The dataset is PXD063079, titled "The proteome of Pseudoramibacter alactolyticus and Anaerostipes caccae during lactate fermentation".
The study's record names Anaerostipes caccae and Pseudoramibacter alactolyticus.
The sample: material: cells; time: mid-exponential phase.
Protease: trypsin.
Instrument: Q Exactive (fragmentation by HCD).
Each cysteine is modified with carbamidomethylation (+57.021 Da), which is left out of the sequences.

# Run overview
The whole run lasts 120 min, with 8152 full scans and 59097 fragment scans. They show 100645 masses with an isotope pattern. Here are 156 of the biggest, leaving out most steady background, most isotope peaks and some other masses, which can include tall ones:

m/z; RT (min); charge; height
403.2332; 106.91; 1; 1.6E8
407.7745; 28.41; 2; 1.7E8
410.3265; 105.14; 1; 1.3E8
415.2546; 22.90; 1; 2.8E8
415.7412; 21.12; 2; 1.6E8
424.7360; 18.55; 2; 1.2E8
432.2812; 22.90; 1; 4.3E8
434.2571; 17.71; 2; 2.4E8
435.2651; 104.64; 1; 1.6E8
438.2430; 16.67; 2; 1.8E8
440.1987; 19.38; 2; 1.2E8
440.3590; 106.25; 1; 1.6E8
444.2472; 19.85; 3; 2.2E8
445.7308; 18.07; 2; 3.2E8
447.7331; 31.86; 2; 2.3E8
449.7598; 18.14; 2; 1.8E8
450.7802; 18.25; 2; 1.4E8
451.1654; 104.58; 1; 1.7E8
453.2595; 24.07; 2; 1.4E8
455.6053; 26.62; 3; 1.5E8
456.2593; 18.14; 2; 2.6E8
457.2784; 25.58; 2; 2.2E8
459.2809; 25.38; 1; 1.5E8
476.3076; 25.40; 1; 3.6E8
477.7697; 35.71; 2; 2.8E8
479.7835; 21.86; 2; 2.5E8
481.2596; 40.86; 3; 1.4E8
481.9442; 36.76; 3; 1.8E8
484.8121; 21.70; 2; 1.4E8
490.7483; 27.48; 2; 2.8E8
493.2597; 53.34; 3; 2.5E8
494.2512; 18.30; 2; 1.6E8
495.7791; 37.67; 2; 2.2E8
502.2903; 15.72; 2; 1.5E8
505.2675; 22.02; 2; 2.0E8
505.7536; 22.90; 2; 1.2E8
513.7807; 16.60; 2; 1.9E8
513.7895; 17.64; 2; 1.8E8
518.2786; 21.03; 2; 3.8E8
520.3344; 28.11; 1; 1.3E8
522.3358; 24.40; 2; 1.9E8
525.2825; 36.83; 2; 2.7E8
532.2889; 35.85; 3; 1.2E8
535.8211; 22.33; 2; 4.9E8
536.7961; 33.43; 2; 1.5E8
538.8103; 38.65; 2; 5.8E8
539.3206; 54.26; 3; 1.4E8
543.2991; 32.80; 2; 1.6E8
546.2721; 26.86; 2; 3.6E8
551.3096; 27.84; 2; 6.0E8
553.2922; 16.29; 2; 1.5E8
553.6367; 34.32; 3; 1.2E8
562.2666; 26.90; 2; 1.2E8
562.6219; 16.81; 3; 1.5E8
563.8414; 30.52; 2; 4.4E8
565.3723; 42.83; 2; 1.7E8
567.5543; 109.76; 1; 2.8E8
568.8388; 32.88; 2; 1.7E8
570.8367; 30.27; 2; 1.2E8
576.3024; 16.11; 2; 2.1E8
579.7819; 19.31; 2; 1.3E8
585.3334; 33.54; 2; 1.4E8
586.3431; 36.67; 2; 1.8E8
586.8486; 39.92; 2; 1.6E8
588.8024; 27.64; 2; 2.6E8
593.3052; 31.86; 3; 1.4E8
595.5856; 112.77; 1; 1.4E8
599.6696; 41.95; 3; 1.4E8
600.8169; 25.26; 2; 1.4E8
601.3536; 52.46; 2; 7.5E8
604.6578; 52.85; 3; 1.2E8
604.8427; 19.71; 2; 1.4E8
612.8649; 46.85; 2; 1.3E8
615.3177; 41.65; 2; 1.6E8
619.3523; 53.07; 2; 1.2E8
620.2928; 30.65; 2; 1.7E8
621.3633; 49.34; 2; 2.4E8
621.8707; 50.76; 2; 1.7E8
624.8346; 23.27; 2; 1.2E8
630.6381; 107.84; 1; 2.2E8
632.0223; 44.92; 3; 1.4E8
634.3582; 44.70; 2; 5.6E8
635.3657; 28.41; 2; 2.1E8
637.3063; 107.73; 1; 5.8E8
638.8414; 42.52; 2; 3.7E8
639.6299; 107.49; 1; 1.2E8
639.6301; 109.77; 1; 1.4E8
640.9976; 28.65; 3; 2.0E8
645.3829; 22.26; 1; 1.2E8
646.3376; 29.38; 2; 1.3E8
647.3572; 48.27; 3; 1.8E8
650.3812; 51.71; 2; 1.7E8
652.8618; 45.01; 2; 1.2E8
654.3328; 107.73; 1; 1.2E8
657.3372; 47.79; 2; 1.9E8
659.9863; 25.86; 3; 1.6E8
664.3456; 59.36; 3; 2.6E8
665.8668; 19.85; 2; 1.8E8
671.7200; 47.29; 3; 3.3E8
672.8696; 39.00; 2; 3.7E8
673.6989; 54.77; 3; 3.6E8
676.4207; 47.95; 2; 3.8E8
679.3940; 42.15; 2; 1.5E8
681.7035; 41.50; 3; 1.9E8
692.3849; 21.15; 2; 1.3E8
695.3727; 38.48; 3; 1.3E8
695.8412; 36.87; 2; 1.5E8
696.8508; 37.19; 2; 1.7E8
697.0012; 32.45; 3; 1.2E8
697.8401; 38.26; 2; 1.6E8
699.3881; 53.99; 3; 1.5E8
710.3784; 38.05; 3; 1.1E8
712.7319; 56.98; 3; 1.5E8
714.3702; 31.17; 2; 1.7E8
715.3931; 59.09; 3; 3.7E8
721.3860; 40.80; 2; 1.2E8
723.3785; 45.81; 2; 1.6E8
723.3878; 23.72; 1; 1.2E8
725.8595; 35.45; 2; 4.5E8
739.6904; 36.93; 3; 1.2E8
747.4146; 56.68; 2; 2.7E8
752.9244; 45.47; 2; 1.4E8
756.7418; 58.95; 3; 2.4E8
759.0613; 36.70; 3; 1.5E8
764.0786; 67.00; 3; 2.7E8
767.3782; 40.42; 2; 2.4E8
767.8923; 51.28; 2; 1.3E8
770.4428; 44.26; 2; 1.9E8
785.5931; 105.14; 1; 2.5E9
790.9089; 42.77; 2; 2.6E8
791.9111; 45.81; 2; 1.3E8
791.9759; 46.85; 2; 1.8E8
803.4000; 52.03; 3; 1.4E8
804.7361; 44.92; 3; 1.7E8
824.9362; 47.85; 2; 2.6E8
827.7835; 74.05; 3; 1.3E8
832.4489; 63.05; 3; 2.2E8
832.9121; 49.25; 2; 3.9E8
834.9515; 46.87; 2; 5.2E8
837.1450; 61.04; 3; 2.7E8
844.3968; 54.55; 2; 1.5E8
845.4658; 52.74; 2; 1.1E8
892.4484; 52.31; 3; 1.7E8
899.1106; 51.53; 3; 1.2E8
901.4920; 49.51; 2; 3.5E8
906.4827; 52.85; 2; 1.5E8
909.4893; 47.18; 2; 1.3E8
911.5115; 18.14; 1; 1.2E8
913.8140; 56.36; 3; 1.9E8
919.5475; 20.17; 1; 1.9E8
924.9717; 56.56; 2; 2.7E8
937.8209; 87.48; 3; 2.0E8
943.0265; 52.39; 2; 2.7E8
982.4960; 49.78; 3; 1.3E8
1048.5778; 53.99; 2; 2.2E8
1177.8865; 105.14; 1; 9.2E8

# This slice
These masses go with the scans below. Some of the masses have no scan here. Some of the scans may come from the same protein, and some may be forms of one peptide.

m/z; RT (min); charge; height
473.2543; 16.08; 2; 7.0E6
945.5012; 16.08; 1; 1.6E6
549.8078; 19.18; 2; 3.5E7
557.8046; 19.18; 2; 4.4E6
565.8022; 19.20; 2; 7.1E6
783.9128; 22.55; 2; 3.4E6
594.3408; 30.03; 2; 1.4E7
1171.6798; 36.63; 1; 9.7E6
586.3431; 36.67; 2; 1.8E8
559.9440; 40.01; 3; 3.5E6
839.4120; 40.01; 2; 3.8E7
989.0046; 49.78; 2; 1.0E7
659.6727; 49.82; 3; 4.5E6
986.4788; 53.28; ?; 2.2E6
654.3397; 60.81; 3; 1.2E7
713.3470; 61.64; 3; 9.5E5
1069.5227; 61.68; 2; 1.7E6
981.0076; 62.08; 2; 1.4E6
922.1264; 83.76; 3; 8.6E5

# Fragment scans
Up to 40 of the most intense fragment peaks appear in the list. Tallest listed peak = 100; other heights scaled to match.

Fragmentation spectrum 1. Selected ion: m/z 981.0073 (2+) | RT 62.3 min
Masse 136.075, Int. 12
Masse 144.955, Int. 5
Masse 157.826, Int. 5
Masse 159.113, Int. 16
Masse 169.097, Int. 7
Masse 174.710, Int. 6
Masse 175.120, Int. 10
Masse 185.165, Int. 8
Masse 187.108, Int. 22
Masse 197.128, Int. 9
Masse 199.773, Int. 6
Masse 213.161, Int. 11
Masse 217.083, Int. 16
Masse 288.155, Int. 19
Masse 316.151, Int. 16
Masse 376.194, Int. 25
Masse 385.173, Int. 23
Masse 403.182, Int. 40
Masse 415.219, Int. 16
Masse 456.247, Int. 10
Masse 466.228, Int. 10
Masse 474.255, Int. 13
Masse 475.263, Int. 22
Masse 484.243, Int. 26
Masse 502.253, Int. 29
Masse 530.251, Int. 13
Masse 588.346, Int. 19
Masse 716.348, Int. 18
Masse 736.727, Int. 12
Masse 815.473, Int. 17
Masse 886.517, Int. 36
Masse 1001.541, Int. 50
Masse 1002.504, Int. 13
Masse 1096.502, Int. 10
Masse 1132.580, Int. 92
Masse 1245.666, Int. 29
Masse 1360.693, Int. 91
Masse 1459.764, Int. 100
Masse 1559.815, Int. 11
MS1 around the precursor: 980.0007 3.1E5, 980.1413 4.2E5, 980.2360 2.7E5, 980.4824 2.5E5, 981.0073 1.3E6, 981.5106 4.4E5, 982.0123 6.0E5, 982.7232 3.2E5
Peptide matches: {"SVTDVVDIMDANILVSGGR": 0.99}
Protein: Electron transfer flavoprotein FAD-binding domain protein (etfA, B0M9M9, Anaerostipes caccae)
Ion assignments:
* 159.113 = a2
* 169.097 = b2-H2O
* 175.120 = y1
* 185.165 = internal LV-CO
* 187.108 = b2
* 213.161 = internal LV
* 217.083 = internal TD
* 288.155 = b3
* 316.151 = internal VTD
* 376.194 = y4
* 385.173 = b4-H2O
* 403.182 = b4
* 415.219 = internal VTDV
* 474.255 = a5
* 475.263 = y5
* 484.243 = b5-H2O
* 502.253 = b5
* 588.346 = y6
* 716.348 = b7
* 815.473 = y8
* 886.517 = y9
* 1001.541 = y10
* 1132.580 = y11
* 1245.666 = y12
* 1360.693 = y13
* 1459.764 = y14

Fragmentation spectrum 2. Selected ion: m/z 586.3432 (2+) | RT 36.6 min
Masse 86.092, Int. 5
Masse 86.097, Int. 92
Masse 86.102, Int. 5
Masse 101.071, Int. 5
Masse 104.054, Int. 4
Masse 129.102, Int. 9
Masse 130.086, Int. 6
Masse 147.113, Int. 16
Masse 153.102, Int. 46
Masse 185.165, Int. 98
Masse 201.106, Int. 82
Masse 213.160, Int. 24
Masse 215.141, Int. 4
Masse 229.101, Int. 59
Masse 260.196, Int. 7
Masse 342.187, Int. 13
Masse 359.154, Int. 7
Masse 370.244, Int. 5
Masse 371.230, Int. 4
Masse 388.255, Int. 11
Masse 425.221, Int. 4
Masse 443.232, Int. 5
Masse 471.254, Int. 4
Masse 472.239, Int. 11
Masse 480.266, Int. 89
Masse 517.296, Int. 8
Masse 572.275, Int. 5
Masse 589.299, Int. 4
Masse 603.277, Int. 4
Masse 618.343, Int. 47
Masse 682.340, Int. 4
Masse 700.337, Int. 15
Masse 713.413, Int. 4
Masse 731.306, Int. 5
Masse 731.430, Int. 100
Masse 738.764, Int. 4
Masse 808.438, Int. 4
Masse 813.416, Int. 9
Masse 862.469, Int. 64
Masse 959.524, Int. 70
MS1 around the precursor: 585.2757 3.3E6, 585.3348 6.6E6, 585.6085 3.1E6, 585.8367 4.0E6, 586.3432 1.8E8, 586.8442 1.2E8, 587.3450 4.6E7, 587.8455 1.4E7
Peptide matches: {"IVPMLTEQLK": 0.99}
Protein: Electron transfer flavoprotein FAD-binding domain protein (etfA, B0M9M9, Anaerostipes caccae)
Ion assignments:
* 86.097 = imm(L/I)
* 101.071 = imm(Q)
* 104.054 = imm(M)
* 129.102 = y1-H2O
* 130.086 = y1-NH3
* 147.113 = y1
* 185.165 = a2
* 201.106 = internal PM-CO
* 213.160 = b2
* 215.141 = internal LT
* 229.101 = internal PM
* 260.196 = y2
* 342.187 = internal PML
* 359.154 = internal TEQ
* 370.244 = y3-H2O
* 371.230 = y3-NH3
* 388.255 = y3
* 443.232 = internal PMLT
* 472.239 = internal LTEQ
* 480.266 = y8^2+
* 517.296 = y4
* 572.275 = internal PMLTE
* 618.343 = y5
* 700.337 = internal PMLTEQ
* 713.413 = y6-H2O
* 731.430 = y6
* 862.469 = y7
* 959.524 = y8

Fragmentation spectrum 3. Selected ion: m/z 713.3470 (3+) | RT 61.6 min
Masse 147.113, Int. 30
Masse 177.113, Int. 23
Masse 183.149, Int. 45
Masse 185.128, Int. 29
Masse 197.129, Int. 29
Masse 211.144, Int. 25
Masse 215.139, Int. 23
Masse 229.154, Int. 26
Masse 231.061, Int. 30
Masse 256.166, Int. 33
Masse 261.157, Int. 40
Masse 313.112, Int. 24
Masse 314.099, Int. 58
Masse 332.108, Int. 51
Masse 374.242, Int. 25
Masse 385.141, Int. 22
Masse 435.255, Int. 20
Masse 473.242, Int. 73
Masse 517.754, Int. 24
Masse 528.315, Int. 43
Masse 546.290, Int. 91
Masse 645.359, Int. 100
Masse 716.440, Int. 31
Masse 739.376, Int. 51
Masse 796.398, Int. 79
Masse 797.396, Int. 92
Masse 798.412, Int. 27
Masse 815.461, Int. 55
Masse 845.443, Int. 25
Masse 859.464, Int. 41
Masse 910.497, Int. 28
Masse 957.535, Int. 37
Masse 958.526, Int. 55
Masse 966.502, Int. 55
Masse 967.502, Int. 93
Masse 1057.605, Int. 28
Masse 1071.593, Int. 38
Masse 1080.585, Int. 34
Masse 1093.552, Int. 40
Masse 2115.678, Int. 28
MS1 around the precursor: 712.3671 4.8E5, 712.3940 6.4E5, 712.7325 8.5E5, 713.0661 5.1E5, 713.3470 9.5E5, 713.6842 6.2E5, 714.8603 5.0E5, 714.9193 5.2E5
Peptide matches: {"DDTAPIFDVADYGIVGDLNK": 0.90}
Protein: Electron transfer flavoprotein FAD-binding domain protein (etfA, B0M9M9, Anaerostipes caccae)
Ion assignments:
* 147.113 = y1
* 231.061 = b2
* 261.157 = y2
* 314.099 = b3-H2O
* 332.108 = b3
* 374.242 = y3
* 385.141 = b4-H2O
* 473.242 = internal PIFD
* 546.290 = y5
* 645.359 = y6
* 815.461 = y8
* 1093.552 = y10

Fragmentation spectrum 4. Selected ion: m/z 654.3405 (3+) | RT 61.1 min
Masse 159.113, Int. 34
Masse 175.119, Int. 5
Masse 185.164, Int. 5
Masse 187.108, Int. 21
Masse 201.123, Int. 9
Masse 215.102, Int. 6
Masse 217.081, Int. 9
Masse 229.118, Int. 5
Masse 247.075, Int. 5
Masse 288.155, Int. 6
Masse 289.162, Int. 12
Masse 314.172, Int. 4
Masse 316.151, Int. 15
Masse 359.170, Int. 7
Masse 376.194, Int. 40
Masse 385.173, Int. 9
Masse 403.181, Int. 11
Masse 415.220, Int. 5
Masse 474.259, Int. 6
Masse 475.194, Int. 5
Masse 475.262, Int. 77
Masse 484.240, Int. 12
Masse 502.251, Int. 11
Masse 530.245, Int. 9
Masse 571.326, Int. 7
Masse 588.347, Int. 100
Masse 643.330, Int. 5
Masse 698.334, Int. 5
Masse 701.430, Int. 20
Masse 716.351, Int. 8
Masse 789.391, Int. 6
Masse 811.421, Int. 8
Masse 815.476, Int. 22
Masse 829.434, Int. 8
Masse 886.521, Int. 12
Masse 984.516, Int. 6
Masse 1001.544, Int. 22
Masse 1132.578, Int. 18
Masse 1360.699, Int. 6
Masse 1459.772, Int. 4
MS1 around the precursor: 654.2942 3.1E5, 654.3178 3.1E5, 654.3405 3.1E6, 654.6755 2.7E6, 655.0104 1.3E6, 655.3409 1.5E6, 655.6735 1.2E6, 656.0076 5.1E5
Same neutral mass as scan 1, in a different charge state. Recurring here: that scan's y5, y6, y8, y9, y10, y11, y13 and y14.
Peptide matches: {"SVTDVVDIMDANILVSGGR": 0.99}
Protein: Electron transfer flavoprotein FAD-binding domain protein (etfA, B0M9M9, Anaerostipes caccae)
Ion assignments:
* 159.113 = a2
* 175.119 = y1
* 187.108 = b2
* 201.123 = internal VT
* 215.102 = internal DV
* 217.081 = internal TD
* 229.118 = internal DI
* 247.075 = internal MD
* 288.155 = b3
* 289.162 = y3
* 314.172 = internal DVV
* 316.151 = internal VTD
* 359.170 = y4-NH3
* 376.194 = y4
* 385.173 = b4-H2O
* 403.181 = b4
* 415.220 = internal VTDV
* 474.259 = a5
* 475.262 = y5
* 484.240 = b5-H2O
* 502.251 = b5
* 571.326 = y6-NH3
* 588.347 = y6
* 698.334 = b7-H2O
* 701.430 = y7
* 716.351 = b7
* 811.421 = b8-H2O
* 815.476 = y8
* 829.434 = b8
* 886.521 = y9
* 984.516 = y10-NH3
* 1001.544 = y10
* 1132.578 = y11
* 1360.699 = y13
* 1459.772 = y14

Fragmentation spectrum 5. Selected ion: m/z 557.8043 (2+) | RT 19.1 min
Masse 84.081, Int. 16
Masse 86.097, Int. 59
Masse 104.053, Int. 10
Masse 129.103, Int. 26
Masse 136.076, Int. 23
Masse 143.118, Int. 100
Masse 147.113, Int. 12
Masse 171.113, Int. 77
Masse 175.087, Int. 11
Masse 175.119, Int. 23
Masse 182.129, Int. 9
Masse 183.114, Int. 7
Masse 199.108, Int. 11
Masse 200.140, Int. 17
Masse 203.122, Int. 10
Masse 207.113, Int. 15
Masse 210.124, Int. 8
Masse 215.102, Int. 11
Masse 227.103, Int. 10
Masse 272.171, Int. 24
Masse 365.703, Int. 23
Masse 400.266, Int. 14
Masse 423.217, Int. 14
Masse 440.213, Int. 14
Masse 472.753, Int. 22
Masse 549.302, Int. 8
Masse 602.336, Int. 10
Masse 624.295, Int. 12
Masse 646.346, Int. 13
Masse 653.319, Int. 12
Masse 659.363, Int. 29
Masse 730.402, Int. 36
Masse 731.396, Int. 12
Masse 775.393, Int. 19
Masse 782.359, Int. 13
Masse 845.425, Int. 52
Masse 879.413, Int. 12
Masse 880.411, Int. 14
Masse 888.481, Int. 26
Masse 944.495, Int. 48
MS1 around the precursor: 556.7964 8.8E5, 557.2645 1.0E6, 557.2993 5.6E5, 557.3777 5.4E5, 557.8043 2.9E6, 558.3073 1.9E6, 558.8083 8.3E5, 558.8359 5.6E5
Peptide matches: {"AVVDAGW(+15.99)KPR": 0.90}
Protein: Electron transfer flavoprotein FAD-binding domain protein (etfA, B0M9M9, Anaerostipes caccae)
Ion assignments:
* 84.081 = imm(K-NH3)
* 143.118 = a2
* 171.113 = b2
* 175.119 = y1
* 215.102 = internal VD
* 272.171 = y2
* 365.703 = y6^2+
* 400.266 = y3
* 423.217 = y7^2+
* 472.753 = y8^2+
* 602.336 = y4
* 659.363 = y5
* 730.402 = y6
* 845.425 = y7
* 944.495 = y8

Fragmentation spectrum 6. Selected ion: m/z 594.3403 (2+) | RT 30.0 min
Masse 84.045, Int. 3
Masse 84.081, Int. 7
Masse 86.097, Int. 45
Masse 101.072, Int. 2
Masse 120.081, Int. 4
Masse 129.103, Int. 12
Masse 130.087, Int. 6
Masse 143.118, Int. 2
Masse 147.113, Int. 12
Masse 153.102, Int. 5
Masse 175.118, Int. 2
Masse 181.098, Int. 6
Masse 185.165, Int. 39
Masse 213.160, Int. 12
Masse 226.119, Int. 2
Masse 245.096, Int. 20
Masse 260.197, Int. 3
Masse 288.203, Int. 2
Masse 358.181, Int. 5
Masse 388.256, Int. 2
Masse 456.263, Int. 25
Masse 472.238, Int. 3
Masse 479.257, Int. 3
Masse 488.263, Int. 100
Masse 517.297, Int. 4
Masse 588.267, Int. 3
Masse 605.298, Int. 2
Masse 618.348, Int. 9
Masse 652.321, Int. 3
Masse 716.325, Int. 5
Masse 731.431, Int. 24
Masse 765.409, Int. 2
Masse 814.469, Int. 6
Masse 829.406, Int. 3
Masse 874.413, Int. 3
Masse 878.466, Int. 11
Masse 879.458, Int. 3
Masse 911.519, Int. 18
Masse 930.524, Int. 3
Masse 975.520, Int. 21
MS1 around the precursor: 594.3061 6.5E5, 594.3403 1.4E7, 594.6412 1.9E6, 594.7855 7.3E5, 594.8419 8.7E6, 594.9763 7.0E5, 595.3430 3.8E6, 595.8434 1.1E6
Compared with scan 2, this peptide measures about 15.99 Da heavier. The peaks in common include that scan's b2, y1, y2, y3, y4, y5 and y6. Shifted by that mass, divided by the ion's charge: scan 2's y7 to 878.466, y8 to 975.520, y8^2+ to 488.263.
Peptide matches: {"IVPM(+15.99)LTEQLK": 0.99}
Protein: Electron transfer flavoprotein FAD-binding domain protein (etfA, B0M9M9, Anaerostipes caccae)
Ion assignments:
* 84.045 = imm(E-H2O)
* 84.081 = imm(K-NH3)
* 86.097 = imm(L/I)
* 101.072 = imm(Q)
* 129.103 = y1-H2O
* 130.087 = y1-NH3
* 147.113 = y1
* 185.165 = a2
* 213.160 = b2
* 245.096 = internal PM(+15.99)
* 260.197 = y2
* 358.181 = internal PM(+15.99)L
* 388.256 = y3
* 456.263 = y8-CH4SO^2+
* 472.238 = internal LTEQ
* 479.257 = y8-H2O^2+
* 488.263 = y8^2+
* 517.297 = y4
* 588.267 = internal PM(+15.99)LTE
* 618.348 = y5
* 716.325 = internal PM(+15.99)LTEQ
* 731.431 = y6
* 814.469 = y7-CH4SO
* 878.466 = y7
* 911.519 = y8-CH4SO
* 975.520 = y8

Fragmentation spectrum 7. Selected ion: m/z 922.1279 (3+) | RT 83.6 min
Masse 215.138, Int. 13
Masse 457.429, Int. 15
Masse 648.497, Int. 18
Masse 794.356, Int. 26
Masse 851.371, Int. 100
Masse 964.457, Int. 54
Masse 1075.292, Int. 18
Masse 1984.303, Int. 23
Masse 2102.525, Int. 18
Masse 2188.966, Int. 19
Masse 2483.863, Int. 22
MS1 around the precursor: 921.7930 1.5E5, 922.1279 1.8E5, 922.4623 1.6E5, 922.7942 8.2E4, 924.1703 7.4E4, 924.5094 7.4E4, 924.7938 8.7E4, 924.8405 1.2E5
Peptide matches: {"GVGSPENFKILEDLAEVLGGEVSCSR at M+2": 0.35, "GVGSPEN(+0.98)FKILEDLAEVLGGEVSCSR at M+1": 0.25}
Either deamidation, or the instrument picked a heavier isotope.
Protein: Electron transfer flavoprotein FAD-binding domain protein (etfA, B0M9M9, Anaerostipes caccae), if the peptide is right
Ion assignments (top candidate):
* 794.356 = y7
* 851.371 = y8
* 964.457 = y9

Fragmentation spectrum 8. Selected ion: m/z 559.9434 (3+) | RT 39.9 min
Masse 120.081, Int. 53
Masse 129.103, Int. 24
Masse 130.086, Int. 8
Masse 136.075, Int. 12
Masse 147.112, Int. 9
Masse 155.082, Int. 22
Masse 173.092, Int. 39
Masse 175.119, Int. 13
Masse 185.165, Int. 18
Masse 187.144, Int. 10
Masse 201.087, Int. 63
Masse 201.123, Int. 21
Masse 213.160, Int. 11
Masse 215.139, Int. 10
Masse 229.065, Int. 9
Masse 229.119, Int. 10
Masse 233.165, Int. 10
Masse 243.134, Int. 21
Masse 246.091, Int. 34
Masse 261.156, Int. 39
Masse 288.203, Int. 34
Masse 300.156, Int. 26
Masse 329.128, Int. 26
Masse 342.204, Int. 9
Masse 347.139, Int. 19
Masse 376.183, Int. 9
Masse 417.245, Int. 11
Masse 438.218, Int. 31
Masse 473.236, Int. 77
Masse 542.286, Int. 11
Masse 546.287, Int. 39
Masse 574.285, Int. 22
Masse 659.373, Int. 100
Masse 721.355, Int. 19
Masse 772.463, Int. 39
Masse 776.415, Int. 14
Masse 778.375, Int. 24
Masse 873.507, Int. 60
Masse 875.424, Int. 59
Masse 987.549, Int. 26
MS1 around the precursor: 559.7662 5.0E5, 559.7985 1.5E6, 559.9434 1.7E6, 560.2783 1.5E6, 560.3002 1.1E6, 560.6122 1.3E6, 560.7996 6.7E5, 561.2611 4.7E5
Peptide matches: {"AEVIEFNPGFTPDNK": 0.99}
Protein: Electron transfer flavoprotein FAD-binding domain protein (etfA, B0M9M9, Anaerostipes caccae)
Ion assignments:
* 120.081 = imm(F)
* 129.103 = y1-H2O
* 130.086 = y1-NH3
* 147.112 = y1
* 155.082 = internal PG
* 173.092 = a2
* 185.165 = internal VI-CO
* 201.087 = b2
* 201.123 = internal EV-CO
* 213.160 = internal VI
* 215.139 = internal IE-CO
* 229.119 = internal EV
* 243.134 = internal IE
* 261.156 = y2
* 300.156 = b3
* 342.204 = internal EVI
* 376.183 = y3
* 438.218 = y8^2+
* 473.236 = y4
* 542.286 = b5
* 574.285 = y5
* 721.355 = y6
* 778.375 = y7
* 875.424 = y8

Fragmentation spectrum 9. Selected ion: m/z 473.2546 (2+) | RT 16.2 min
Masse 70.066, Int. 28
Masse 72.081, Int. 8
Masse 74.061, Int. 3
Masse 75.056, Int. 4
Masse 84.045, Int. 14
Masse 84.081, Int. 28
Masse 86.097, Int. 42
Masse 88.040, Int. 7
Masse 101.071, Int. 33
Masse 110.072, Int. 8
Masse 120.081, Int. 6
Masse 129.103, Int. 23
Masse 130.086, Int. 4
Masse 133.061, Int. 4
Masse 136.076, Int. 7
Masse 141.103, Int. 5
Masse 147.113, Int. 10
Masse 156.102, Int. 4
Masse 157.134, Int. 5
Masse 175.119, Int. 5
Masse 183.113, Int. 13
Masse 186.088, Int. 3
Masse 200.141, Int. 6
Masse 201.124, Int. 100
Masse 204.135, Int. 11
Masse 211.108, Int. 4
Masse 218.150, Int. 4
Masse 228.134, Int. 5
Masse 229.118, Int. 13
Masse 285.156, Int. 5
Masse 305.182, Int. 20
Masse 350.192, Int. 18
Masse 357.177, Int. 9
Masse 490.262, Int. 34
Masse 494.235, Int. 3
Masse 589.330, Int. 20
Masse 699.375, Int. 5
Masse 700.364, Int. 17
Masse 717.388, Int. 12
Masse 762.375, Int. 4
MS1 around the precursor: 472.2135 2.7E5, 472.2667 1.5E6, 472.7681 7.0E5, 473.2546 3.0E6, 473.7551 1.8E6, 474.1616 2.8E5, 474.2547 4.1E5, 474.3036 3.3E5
Peptide matches: {"DIQVGQTGK": 0.99}
Protein: Electron transfer flavoprotein FAD-binding domain protein (etfA, B0M9M9, Anaerostipes caccae)
Ion assignments:
* 72.081 = imm(V)
* 74.061 = imm(T)
* 84.045 = imm(Q-NH3)
* 84.081 = imm(K-NH3)
* 86.097 = imm(L/I)
* 88.040 = a1
* 101.071 = imm(Q)
* 129.103 = y1-H2O
* 130.086 = y1-NH3
* 147.113 = y1
* 186.088 = internal GQ
* 200.141 = internal QV-CO
* 201.124 = a2
* 204.135 = y2
* 211.108 = b2-H2O
* 228.134 = internal QV
* 229.118 = b2
* 285.156 = internal QVG
* 305.182 = y3
* 350.192 = y7-H2O^2+
* 357.177 = b3
* 490.262 = y5
* 589.330 = y6
* 699.375 = y7-H2O
* 700.364 = y7-NH3
* 717.388 = y7

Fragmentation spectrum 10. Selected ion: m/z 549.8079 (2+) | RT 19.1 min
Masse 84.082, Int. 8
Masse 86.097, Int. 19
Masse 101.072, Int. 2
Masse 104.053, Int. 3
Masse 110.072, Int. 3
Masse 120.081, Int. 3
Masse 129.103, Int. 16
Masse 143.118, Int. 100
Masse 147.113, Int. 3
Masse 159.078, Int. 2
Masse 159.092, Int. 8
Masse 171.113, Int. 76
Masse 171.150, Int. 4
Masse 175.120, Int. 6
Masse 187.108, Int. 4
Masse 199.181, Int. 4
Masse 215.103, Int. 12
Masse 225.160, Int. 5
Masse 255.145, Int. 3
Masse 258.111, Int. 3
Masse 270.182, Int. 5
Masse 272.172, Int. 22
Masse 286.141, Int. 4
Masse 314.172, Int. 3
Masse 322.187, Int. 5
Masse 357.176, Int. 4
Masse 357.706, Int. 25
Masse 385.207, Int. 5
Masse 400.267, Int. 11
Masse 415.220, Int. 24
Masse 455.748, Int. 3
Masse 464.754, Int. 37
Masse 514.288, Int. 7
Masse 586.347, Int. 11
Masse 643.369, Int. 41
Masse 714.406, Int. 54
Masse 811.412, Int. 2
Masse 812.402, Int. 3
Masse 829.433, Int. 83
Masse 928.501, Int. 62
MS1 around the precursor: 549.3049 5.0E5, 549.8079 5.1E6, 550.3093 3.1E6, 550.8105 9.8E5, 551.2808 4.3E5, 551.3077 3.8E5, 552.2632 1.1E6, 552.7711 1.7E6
Against scan 5, the neutral mass is about 15.99 Da lighter. The peaks in common include scan 5's b2, y1, y2 and y3. Shifted by that mass, divided by the ion's charge: that scan's y4 to 586.347, y5 to 643.369, y6 to 714.406, y6^2+ to 357.706, y7 to 829.433.
Peptide matches: {"AVVDAGWKPR": 0.99}
Protein: Electron transfer flavoprotein FAD-binding domain protein (etfA, B0M9M9, Anaerostipes caccae)
Ion assignments:
* 84.082 = imm(K-NH3)
* 143.118 = a2
* 159.092 = imm(W)
* 171.113 = b2
* 175.120 = y1
* 187.108 = internal VD-CO
* 215.103 = internal VD
* 255.145 = y2-NH3
* 270.182 = b3
* 272.172 = y2
* 286.141 = internal VDA
* 314.172 = internal VVD
* 322.187 = y5^2+
* 357.706 = y6^2+
* 385.207 = b4
* 400.267 = y3
* 415.220 = y7^2+
* 455.748 = y8-H2O^2+
* 464.754 = y8^2+
* 514.288 = y9^2+
* 586.347 = y4
* 643.369 = y5
* 714.406 = y6
* 812.402 = y7-NH3
* 829.433 = y7
* 928.501 = y8

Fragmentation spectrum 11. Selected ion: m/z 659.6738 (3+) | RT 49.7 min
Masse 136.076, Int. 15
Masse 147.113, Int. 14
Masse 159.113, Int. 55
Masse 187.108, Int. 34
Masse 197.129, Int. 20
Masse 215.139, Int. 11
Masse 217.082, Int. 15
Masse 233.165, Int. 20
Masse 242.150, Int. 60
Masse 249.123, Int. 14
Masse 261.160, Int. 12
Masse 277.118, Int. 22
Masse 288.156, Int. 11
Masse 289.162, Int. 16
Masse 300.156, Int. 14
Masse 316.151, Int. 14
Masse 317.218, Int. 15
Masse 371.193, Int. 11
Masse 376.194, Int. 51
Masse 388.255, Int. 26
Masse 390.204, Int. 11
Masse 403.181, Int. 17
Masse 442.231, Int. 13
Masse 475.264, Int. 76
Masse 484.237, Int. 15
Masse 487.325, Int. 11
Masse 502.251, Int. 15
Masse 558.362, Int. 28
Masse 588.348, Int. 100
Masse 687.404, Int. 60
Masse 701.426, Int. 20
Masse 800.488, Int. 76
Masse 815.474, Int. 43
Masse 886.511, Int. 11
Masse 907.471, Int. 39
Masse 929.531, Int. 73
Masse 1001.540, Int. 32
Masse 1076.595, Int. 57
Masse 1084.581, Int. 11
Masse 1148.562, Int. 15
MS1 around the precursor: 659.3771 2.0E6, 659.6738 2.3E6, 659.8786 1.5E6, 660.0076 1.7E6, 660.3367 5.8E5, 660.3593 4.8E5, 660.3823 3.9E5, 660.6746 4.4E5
Against scan 1, this peptide measures about 16.00 Da heavier. Recurring here: that scan's b4, b5, y4, y5, y6, y8, y9 and y10.
Peptide matches: {"SVTDVVDIM(+15.99)DANILVSGGR": 0.99}
Protein: Electron transfer flavoprotein FAD-binding domain protein (etfA, B0M9M9, Anaerostipes caccae)
Ion assignments:
* 159.113 = a2
* 187.108 = b2
* 217.082 = internal TD
* 288.156 = b3
* 289.162 = y3
* 316.151 = internal VTD
* 376.194 = y4
* 403.181 = b4
* 475.264 = y5
* 484.237 = b5-H2O
* 502.251 = b5
* 588.348 = y6
* 701.426 = y7
* 815.474 = y8
* 886.511 = y9
* 1001.540 = y10
* 1084.581 = y11-CH4SO
Likely co-fragmented peptide: GALFEIEAVAAVK (2+), giving y1 147.113, b3 242.150, y3 317.218, y4 388.255, y5 487.325, y6 558.362, y7 687.404, y8 800.488, y9 929.531, y10 1076.595

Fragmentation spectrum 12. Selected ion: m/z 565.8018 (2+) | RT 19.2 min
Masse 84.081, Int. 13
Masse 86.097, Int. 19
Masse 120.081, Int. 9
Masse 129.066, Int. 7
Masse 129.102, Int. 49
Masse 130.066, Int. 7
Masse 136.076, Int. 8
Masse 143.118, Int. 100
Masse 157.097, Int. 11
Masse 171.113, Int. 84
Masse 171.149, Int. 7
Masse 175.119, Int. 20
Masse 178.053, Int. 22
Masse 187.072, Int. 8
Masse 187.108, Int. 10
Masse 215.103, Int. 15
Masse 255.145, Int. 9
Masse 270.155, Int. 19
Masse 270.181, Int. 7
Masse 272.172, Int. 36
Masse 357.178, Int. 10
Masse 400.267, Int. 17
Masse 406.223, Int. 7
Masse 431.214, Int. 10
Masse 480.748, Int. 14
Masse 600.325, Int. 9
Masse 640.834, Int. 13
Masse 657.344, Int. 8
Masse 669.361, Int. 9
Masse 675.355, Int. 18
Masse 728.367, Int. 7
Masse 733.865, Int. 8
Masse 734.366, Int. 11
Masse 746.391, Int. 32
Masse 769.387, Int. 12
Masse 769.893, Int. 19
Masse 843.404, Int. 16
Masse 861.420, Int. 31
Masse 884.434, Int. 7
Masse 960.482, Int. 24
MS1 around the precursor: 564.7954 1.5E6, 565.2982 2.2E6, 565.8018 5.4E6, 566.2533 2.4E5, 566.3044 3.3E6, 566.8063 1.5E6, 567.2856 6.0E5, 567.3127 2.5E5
Against scan 10, the neutral mass is about 31.99 Da heavier. Shared peaks include scan 10's b2, b3, y1, y2 and y3. Shifted by that mass, divided by the ion's charge: that scan's y5 to 675.355, y6 to 746.391, y7 to 861.420, y7^2+ to 431.214, y8 to 960.482.
Peptide matches: {"AVVDAGW(+31.99)KPR": 0.90}
Protein: Electron transfer flavoprotein FAD-binding domain protein (etfA, B0M9M9, Anaerostipes caccae)
Ion assignments:
* 84.081 = imm(K-NH3)
* 129.066 = internal AG
* 143.118 = a2
* 171.113 = b2
* 175.119 = y1
* 187.072 = internal DA
* 187.108 = internal VD-CO
* 215.103 = internal VD
* 255.145 = y2-NH3
* 270.181 = b3
* 272.172 = y2
* 400.267 = y3
* 431.214 = y7^2+
* 480.748 = y8^2+
* 600.325 = y4-H2O
* 675.355 = y5
* 746.391 = y6
* 843.404 = y7-H2O
* 861.420 = y7
* 960.482 = y8

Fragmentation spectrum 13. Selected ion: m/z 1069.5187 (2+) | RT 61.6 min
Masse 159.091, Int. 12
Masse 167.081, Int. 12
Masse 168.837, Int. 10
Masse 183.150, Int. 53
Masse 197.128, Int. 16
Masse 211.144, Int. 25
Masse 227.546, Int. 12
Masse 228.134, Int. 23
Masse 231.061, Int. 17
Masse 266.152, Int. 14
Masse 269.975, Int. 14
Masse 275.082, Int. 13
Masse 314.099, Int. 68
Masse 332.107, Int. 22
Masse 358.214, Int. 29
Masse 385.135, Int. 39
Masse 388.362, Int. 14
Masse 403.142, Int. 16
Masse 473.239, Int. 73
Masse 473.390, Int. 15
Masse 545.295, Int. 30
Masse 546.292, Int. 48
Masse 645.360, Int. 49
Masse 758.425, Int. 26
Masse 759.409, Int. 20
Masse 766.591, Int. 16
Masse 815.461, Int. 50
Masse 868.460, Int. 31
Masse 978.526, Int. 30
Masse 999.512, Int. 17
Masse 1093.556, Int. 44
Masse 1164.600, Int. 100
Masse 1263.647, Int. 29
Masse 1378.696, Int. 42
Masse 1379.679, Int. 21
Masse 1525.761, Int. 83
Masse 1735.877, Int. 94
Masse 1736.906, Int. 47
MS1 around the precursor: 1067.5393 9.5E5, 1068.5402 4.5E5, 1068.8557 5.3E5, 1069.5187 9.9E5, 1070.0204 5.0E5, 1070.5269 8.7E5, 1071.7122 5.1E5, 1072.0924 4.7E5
Same neutral mass as scan 3, at another charge and at about the same time. The peaks in common include scan 3's b2, b3, y5, y6, y8 and y10.
Peptide matches: {"DDTAPIFDVADYGIVGDLNK": 0.99}
Protein: Electron transfer flavoprotein FAD-binding domain protein (etfA, B0M9M9, Anaerostipes caccae)
Ion assignments:
* 183.150 = internal PI-CO
* 211.144 = internal PI
* 228.134 = internal LN
* 231.061 = b2
* 314.099 = b3-H2O
* 332.107 = b3
* 358.214 = internal PIF
* 385.135 = b4-H2O
* 403.142 = b4
* 473.239 = internal PIFD
* 546.292 = y5
* 645.360 = y6
* 815.461 = y8
* 868.460 = y16^2+
* 978.526 = y9
* 1093.556 = y10
* 1164.600 = y11
* 1263.647 = y12
* 1378.696 = y13
* 1525.761 = y14
* 1735.877 = y16

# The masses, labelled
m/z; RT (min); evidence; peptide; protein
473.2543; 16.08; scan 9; DIQVGQTGK; etfA
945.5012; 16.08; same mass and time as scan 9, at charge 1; DIQVGQTGK; etfA
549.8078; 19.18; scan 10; AVVDAGWKPR; etfA
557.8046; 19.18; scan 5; AVVDAGW(+15.99)KPR; etfA
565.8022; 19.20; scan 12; AVVDAGW(+31.99)KPR; etfA
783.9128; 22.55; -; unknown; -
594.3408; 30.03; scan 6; IVPM(+15.99)LTEQLK; etfA
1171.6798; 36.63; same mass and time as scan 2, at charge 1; IVPMLTEQLK; etfA
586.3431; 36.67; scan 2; IVPMLTEQLK; etfA
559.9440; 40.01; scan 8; AEVIEFNPGFTPDNK; etfA
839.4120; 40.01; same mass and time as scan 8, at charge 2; AEVIEFNPGFTPDNK; etfA
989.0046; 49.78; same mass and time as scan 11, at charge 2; SVTDVVDIM(+15.99)DANILVSGGR; etfA
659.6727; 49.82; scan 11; SVTDVVDIM(+15.99)DANILVSGGR; etfA
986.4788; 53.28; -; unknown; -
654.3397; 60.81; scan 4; SVTDVVDIMDANILVSGGR; etfA
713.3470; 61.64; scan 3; DDTAPIFDVADYGIVGDLNK; etfA
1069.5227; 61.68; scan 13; DDTAPIFDVADYGIVGDLNK; etfA
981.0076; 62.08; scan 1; SVTDVVDIMDANILVSGGR; etfA
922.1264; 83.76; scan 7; GVGSPENFKILEDLAEVLGGEVSCSR at M+2 (only a guess); etfA, if the peptide is right

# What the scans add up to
- Scans 1, 2, 3, 4, 5, 6, 8, 9, 10, 11, 12 and 13: 6 peptides of Electron transfer flavoprotein FAD-binding domain protein (etfA, B0M9M9, Anaerostipes caccae). These scans cover residues 191-205, 215-233, 260-278 and 312-341 of its 345 residues. Scan 7 may belong here too.